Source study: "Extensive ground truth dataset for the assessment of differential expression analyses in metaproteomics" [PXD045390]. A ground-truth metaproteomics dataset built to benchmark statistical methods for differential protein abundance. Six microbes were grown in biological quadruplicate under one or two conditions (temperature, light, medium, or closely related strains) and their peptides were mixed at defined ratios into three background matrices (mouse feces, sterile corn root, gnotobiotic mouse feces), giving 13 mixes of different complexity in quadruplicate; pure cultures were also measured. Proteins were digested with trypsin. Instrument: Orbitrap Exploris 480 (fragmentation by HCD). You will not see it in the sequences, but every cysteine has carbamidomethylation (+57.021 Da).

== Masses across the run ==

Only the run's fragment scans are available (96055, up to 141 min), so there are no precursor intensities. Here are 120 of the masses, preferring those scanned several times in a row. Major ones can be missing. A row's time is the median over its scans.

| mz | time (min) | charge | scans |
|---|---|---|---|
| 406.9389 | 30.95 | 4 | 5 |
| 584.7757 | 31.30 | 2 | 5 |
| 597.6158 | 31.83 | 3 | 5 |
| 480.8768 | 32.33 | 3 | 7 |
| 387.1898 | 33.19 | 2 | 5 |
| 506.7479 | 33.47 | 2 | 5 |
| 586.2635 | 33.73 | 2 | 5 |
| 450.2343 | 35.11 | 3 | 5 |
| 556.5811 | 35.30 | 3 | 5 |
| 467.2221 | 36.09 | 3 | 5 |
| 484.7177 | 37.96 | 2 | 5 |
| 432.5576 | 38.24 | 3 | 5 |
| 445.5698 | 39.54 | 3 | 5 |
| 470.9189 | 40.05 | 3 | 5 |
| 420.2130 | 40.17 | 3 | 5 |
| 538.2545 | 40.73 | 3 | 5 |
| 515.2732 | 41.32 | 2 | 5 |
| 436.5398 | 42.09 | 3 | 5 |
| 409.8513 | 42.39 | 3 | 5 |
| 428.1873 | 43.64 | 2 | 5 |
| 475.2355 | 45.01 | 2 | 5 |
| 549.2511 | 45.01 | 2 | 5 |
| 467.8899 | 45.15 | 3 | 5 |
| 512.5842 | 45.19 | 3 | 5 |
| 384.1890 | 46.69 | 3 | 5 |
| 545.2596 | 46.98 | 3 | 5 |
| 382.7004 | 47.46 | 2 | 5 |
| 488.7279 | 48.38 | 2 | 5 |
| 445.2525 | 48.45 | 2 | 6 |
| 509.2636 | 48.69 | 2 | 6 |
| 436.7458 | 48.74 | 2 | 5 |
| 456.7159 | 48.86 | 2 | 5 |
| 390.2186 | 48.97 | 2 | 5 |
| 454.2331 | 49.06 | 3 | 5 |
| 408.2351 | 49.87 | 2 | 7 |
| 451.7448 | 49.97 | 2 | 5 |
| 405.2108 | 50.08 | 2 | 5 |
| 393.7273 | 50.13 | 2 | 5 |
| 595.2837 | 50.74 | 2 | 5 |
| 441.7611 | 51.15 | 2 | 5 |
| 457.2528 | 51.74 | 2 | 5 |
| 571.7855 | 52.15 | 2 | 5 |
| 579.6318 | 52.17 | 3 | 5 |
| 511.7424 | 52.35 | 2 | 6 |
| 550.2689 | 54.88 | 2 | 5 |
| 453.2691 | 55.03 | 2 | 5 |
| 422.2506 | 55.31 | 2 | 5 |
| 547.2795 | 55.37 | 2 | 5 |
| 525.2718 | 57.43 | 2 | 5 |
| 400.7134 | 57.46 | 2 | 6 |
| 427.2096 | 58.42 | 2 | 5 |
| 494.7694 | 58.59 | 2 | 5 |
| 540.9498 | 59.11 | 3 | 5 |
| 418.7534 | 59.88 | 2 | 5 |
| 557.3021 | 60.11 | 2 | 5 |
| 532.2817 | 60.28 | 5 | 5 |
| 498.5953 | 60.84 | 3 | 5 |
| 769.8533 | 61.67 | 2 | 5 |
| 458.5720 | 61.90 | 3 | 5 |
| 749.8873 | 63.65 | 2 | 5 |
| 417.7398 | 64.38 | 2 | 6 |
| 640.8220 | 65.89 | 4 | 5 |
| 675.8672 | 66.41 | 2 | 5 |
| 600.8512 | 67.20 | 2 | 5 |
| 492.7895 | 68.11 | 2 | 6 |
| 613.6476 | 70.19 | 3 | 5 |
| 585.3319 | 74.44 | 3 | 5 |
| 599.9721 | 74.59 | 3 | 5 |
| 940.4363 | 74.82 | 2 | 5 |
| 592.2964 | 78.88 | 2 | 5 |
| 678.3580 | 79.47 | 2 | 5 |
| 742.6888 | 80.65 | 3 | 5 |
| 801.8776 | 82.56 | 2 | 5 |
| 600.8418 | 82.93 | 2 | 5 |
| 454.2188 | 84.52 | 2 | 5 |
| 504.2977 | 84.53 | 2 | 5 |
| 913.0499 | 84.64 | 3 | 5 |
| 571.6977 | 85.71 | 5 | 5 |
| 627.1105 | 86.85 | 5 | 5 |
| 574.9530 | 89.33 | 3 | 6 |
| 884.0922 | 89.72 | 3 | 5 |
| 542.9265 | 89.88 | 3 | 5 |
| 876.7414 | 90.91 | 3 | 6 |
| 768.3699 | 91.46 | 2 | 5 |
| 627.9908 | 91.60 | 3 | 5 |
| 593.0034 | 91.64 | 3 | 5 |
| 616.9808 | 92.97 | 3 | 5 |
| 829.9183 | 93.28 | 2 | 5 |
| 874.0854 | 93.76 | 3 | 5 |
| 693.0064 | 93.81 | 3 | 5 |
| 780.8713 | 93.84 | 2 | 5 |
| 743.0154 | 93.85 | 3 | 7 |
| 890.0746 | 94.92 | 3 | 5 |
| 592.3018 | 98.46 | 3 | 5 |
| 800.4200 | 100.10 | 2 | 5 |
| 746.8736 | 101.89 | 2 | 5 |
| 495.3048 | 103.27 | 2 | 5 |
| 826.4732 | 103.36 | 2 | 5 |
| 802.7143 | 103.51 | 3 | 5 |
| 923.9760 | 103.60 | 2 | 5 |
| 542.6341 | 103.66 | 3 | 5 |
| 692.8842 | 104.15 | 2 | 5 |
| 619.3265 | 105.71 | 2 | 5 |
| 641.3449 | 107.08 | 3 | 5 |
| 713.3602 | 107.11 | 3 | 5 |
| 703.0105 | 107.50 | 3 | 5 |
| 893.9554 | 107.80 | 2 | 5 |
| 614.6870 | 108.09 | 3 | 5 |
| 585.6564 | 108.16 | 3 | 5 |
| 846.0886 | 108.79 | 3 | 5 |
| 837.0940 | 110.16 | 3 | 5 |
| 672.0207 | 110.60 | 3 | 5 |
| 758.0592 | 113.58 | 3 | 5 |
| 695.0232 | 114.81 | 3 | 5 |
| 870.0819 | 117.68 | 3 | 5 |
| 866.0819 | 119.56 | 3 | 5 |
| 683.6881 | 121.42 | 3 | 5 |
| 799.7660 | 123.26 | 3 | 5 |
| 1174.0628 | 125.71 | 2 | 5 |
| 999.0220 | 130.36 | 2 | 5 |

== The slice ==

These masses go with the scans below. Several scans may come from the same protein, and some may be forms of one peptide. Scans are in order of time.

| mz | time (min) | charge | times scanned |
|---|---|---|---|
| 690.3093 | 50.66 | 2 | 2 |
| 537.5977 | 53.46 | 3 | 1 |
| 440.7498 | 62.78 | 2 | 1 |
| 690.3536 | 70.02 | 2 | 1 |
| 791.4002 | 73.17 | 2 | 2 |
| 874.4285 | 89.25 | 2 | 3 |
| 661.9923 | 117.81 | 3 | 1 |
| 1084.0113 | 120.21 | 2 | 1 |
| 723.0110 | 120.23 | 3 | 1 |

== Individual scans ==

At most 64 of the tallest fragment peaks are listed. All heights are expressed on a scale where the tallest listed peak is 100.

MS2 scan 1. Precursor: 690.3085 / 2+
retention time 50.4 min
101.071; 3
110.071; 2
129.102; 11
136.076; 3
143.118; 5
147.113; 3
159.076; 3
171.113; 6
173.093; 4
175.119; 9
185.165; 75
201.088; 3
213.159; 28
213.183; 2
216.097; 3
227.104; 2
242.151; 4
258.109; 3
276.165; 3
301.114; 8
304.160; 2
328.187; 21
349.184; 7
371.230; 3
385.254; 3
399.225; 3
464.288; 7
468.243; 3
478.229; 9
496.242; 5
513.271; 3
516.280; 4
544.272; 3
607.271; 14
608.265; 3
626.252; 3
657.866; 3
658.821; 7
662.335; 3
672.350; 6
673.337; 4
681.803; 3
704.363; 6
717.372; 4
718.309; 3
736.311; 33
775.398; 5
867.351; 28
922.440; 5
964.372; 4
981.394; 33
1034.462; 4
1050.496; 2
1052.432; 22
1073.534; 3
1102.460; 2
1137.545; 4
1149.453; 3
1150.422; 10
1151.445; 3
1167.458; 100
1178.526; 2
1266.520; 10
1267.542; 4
Fragment assignments:
y(1)	175.119
a(2)	185.165
b(2)	213.159
int. DAN	301.114
b(3)	328.187
y(3)	349.184
a(4)	371.230
b(4)	399.225
y(4)	478.229
b(5)-NH3	496.242
b(5)	513.271
y(5)	607.271
precursor-NH3++	681.803
y(6)	736.311
y(7)	867.351
y(8)-NH3	964.372
y(8)	981.394
y(9)	1052.432
y(10)-H2O	1149.453
y(10)-NH3	1150.422
y(10)	1167.458
y(11)	1266.520
Leading candidate: LVDANMEEESSR
Probability correct: 99%

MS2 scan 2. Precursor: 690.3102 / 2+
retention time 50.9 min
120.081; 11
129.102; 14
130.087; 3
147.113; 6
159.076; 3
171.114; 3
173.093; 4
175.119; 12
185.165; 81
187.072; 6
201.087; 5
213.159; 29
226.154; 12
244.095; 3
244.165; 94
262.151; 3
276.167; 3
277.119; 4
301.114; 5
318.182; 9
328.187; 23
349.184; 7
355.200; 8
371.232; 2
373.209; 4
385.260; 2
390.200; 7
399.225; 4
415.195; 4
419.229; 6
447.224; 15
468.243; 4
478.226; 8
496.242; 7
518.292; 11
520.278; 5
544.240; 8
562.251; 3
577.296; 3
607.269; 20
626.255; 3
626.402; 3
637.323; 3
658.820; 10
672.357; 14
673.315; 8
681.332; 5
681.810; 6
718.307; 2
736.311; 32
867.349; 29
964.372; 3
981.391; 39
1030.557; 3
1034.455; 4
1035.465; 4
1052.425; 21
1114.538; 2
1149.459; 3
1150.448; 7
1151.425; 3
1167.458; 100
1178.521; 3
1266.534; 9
The same precursor as scan 1 and at about the same time. Recurring here: scan 1's y(4), y(5), y(6), y(7), y(8), y(9), y(10) and y(11).
Fragment assignments:
int. DA-CO	159.076
y(1)	175.119
a(2)	185.165
int. DA	187.072
b(2)	213.159
y(2)	262.151
int. DAN	301.114
b(3)	328.187
y(3)	349.184
a(4)	371.232
b(4)	399.225
y(4)	478.226
b(5)-NH3	496.242
y(5)	607.269
y(6)-H2O	718.307
y(6)	736.311
y(7)	867.349
y(8)-NH3	964.372
y(8)	981.391
y(9)	1052.425
y(10)-H2O	1149.459
y(10)	1167.458
y(11)	1266.534
Leading candidate: LVDANMEEESSR
Probability correct: 99%

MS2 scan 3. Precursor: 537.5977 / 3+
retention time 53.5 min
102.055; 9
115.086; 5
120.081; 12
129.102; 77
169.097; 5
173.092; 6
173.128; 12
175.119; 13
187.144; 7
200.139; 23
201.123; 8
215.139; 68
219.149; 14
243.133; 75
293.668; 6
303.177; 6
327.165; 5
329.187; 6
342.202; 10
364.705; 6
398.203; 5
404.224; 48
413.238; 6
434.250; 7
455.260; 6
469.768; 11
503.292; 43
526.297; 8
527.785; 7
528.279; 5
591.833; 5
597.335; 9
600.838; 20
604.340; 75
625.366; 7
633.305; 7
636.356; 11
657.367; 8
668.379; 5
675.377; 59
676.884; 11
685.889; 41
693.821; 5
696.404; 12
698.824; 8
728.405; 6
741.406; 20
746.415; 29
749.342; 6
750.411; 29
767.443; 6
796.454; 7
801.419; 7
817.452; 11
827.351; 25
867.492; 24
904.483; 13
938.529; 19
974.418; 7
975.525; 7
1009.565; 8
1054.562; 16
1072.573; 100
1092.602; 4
Fragment assignments:
immonium E	102.055
immonium F	120.081
y(1)-H2O	129.102
a(2)	187.144
b(2)	215.139
y(11)++	633.305
y(12)++	698.824
y(13)++	749.342
Leading candidate: LTMSENAESKEPFK
Probability correct: 60%
Probable co-eluting peptide: IEVAKPASAAATVTQR, charge 3, m/z 538.30; its peaks: y(1) 175.119, b(2) 243.133, y(2) 303.177, b(3) 342.202, y(3) 404.224, b(4) 413.238, y(4) 503.292, y(5) 604.340, y(6) 675.377, y(7) 746.415, b(8) 796.454, y(8) 817.452, b(9) 867.492, y(9) 904.483, b(10) 938.529, y(10) 975.525, b(11) 1009.565, y(11) 1072.573

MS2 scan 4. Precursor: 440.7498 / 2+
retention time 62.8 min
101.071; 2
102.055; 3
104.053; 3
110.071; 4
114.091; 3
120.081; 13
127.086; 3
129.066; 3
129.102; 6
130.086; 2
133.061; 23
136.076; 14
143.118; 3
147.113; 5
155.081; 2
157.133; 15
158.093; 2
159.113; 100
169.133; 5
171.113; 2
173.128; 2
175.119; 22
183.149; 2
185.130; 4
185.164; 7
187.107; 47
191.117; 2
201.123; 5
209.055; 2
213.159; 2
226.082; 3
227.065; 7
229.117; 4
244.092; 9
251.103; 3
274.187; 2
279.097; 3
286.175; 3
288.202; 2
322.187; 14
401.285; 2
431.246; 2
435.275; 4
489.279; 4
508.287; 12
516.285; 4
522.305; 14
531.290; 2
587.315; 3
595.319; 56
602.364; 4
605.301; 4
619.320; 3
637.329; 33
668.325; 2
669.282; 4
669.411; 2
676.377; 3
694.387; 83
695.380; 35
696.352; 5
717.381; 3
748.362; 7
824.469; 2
Fragment assignments:
immonium F	120.081
y(1)-NH3	158.093
a(2)	159.113
y(1)	175.119
b(2)	187.107
y(2)	274.187
b(3)	286.175
y(4)	508.287
y(5)	595.319
y(6)-H2O	676.377
y(6)	694.387
Leading candidate: SVVSSFVR
Probability correct: 98%

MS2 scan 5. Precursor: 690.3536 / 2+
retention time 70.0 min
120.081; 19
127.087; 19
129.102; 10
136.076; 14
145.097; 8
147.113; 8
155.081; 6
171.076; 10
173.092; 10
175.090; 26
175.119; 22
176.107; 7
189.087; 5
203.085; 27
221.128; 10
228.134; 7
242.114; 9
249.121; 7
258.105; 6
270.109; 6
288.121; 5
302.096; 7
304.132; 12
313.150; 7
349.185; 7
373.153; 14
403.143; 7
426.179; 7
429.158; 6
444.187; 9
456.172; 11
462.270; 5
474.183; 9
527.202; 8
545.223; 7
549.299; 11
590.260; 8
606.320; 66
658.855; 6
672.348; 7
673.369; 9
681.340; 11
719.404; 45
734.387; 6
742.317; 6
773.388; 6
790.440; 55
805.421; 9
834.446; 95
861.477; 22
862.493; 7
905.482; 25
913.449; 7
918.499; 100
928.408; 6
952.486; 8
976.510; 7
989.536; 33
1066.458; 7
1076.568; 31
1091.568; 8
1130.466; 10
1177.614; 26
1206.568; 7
Fragment assignments:
int. TS-H2O	171.076
a(2)	175.090
y(1)	175.119
int. TS	189.087
b(2)	203.085
b(3)	304.132
y(3)	349.185
b(4)-H2O	373.153
b(5)-H2O	444.187
y(4)	462.270
y(5)	549.299
b(7)	590.260
y(6)	606.320
precursor-H2O++	681.340
y(7)	719.404
y(8)	790.440
y(9)	861.477
y(10)	918.499
y(11)	989.536
y(12)	1076.568
y(13)	1177.614
Leading candidate: AMTSAGAALGSLSSR
Probability correct: 99%

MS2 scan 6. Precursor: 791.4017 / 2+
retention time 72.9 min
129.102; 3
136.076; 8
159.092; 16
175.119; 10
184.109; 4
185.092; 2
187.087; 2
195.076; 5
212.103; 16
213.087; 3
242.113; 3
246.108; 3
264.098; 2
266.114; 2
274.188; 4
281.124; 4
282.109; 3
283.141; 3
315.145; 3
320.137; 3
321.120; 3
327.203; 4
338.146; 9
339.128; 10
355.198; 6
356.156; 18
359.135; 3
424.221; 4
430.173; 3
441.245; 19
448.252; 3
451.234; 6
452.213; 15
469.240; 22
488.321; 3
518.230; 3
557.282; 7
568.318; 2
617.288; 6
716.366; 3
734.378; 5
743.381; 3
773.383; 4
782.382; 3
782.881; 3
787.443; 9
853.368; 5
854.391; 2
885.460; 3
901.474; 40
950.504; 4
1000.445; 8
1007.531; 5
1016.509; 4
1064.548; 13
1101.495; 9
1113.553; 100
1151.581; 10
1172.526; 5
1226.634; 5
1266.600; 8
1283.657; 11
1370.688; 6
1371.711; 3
Fragment assignments:
y(1)	175.119
a(2)	184.109
int. PS	185.092
b(2)-NH3	195.076
b(2)	212.103
int. PD	213.087
int. PSG	242.113
b(3)-H2O	281.124
b(3)-NH3	282.109
b(4)-H2O	338.146
b(4)-NH3	339.128
int. PSGL	355.198
b(4)	356.156
a(5)	441.245
y(4)	448.252
b(5)-NH3	452.213
b(5)	469.240
y(10)++	557.282
y(14)++	734.378
precursor-NH3++	782.881
y(8)	901.474
y(9)	1016.509
y(10)	1113.553
y(11)	1226.634
y(12)	1283.657
y(13)	1370.688
Leading candidate: NPSGLPDPEQVTTAR
Probability correct: 90%

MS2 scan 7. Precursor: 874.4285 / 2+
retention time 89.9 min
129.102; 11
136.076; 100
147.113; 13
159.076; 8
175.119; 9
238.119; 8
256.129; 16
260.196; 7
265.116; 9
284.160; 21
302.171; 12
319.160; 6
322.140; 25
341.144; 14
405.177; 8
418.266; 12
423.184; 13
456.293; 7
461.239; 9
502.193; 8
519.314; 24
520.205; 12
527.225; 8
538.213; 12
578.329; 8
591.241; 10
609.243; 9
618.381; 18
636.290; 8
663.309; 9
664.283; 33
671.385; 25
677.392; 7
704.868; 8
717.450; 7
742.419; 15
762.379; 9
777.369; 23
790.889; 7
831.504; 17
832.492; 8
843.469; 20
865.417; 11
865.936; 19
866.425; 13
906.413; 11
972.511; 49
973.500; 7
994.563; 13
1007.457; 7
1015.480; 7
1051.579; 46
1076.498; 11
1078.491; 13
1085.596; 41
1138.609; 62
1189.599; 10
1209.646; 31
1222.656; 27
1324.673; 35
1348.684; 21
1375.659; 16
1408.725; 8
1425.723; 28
Fragment assignments:
y(1)-H2O	129.102
immonium Y	136.076
y(1)	147.113
b(2)	159.076
y(2)	260.196
int. YT	265.116
b(3)	322.140
b(4)-H2O	405.177
y(4)	418.266
b(4)	423.184
y(5)	519.314
b(5)-H2O	520.205
b(5)	538.213
b(6)-H2O	591.241
y(6)	618.381
y(7)	717.450
precursor-NH3++	865.417
y(9)	994.563
y(10)	1051.579
y(11)	1138.609
y(12)	1209.646
y(13)	1324.673
y(14)	1425.723
Leading candidate: TGYTDASGYNVVTSALK with an M+1 precursor
Probability correct: 99%

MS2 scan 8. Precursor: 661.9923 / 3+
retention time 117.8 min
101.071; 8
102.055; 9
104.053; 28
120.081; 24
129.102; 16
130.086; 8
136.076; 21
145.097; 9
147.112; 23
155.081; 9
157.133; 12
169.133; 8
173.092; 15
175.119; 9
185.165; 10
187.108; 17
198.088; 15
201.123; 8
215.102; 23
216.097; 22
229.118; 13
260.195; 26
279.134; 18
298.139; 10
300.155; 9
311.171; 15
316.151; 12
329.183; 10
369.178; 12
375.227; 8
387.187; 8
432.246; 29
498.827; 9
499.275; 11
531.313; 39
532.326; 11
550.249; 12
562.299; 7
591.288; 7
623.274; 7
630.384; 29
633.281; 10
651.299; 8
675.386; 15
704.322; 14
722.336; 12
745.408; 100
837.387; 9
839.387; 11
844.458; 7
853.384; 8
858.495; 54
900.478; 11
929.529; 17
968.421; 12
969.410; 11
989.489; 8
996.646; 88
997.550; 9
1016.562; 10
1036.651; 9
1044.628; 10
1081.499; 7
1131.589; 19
Fragment assignments:
immonium M	104.053
y(1)-H2O	129.102
y(1)-NH3	130.086
immonium Y	136.076
int. TA-CO	145.097
y(1)	147.112
int. TA-H2O	155.081
int. TA	173.092
a(2)	187.108
int. ID-CO	201.123
b(2)	215.102
int. ID	229.118
y(2)	260.195
b(3)-H2O	298.139
int. AID	300.155
b(3)	316.151
b(4)-H2O	369.178
y(3)	375.227
b(4)	387.187
y(4)	432.246
y(5)	531.313
b(5)	550.249
y(6)	630.384
b(6)-H2O	633.281
b(6)	651.299
b(7)-H2O	704.322
b(7)	722.336
y(7)	745.408
b(8)	853.384
y(8)	858.495
y(9)	929.529
y(10)	1016.562
y(11)	1131.589
Leading candidate: VDTAYTAMDSAIDVVGDIK
Probability correct: 99%

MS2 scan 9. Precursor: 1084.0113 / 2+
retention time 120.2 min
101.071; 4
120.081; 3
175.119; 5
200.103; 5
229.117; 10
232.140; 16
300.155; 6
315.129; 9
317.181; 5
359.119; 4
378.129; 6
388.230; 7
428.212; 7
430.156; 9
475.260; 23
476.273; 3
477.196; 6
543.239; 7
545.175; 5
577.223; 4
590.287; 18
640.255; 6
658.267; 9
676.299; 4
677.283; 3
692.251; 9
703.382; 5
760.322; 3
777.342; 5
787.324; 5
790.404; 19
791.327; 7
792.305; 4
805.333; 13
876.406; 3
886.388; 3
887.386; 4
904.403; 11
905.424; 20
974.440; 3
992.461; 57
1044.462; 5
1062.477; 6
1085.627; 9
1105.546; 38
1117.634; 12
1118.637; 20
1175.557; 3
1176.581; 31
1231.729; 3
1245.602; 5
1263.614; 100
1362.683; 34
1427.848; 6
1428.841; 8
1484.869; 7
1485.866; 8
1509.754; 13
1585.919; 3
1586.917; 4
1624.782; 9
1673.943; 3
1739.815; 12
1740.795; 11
Fragment assignments:
immonium Q	101.071
immonium F	120.081
y(1)	175.119
int. AQ	200.103
b(2)	229.117
y(2)	232.140
b(3)	300.155
int. DAQ	315.129
int. QDD	359.119
int. DDF	378.129
y(4)	388.230
b(4)	428.212
int. DAQD	430.156
y(5)	475.260
int. DDFV	477.196
b(5)	543.239
y(6)	590.287
b(6)-H2O	640.255
b(6)	658.267
a(7)	777.342
b(7)-H2O	787.324
y(8)	790.404
b(7)	805.333
a(8)	876.406
b(8)-H2O	886.388
b(8)-H2O M+1	887.386
b(8)	904.403
y(9)	905.424
y(10)	992.461
b(10)-H2O	1044.462
b(10)	1062.477
y(11)	1105.546
b(11)	1175.557
y(12)	1176.581
y(13)-H2O	1245.602
y(13)	1263.614
y(14)	1362.683
y(15)	1509.754
y(16)	1624.782
y(17)	1739.815
Leading candidate: IDAQDDFVSALSDSIDSGVGR
Probability correct: 99%

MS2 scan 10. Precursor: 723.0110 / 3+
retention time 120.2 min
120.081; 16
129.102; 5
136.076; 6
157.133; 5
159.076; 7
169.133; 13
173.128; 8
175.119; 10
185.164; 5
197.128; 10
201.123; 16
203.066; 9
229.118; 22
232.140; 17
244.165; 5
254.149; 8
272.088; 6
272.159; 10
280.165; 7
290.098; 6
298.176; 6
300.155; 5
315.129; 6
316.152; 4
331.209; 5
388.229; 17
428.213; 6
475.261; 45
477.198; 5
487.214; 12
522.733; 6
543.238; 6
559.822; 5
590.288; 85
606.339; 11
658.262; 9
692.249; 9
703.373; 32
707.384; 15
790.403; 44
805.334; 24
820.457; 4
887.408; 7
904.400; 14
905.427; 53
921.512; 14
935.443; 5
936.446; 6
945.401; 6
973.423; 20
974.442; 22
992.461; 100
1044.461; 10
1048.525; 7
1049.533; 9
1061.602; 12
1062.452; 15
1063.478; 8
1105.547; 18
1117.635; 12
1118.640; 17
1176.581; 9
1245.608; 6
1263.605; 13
Same neutral mass as scan 9, in a different charge state and at about the same time. Shared peaks include that scan's y(5), y(6), y(8), y(9), y(10), y(11), y(12) and y(13).
Fragment assignments:
immonium F	120.081
int. SA	159.076
y(1)	175.119
a(2)	201.123
int. SD	203.066
b(2)	229.118
y(2)	232.140
int. SDS-H2O	272.088
a(3)	272.159
int. SDS	290.098
b(3)	300.155
int. DAQ	315.129
y(3)	331.209
y(4)	388.229
b(4)	428.213
y(5)	475.261
int. DDFV	477.198
b(5)	543.238
y(6)	590.288
b(6)	658.262
y(7)	703.373
y(8)	790.403
b(7)	805.334
b(8)	904.400
y(9)	905.427
b(9)-H2O	973.423
y(10)-H2O	974.442
y(10)	992.461
b(10)-H2O	1044.461
y(11)	1105.547
y(12)	1176.581
y(13)-H2O	1245.608
y(13)	1263.605
Leading candidate: IDAQDDFVSALSDSIDSGVGR
Probability correct: 99%
Probable co-eluting peptide: YGTATSTGPVIPVTLTGVFGAR, charge 3, m/z 722.39; its peaks: y(6) 606.339, y(7) 707.384, y(9) 921.512, b(10) 935.443, b(11) 1048.525, y(11) 1117.635

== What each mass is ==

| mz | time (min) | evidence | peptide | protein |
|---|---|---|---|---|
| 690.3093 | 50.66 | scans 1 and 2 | LVDANMEEESSR | flaA |
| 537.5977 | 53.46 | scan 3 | LTMSENAESKEPFK (uncertain) | D-alanyl-D-alanine carboxypeptidase (Q1MFX9), if the peptide is right |
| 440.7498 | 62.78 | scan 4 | SVVSSFVR | flaA |
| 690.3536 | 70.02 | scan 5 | AMTSAGAALGSLSSR | flaA |
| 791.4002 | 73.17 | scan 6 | NPSGLPDPEQVTTAR | D-alanyl-D-alanine carboxypeptidase (Q1MFX9) |
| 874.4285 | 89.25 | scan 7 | TGYTDASGYNVVTSALK with an M+1 precursor | D-alanyl-D-alanine carboxypeptidase (Q1MFX9) |
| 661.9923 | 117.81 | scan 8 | VDTAYTAMDSAIDVVGDIK | flaA |
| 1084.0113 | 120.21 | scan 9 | IDAQDDFVSALSDSIDSGVGR | flaA |
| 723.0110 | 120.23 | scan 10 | IDAQDDFVSALSDSIDSGVGR | flaA |

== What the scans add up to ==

- Scans 1, 2, 4, 5, 8, 9 and 10: 5 peptides of Flagellin (flaA, Q1MLE1, Rhizobium johnstonii). These scans cover residues 74-92, 142-149 and 224-271 of its 301 residues.
- Scans 6 and 7: 2 peptides of D-alanyl-D-alanine carboxypeptidase (RL2656, Q1MFX9, Rhizobium johnstonii). These scans cover residues 154-168 and 218-234 of its 291 residues. Scan 3 may belong here too.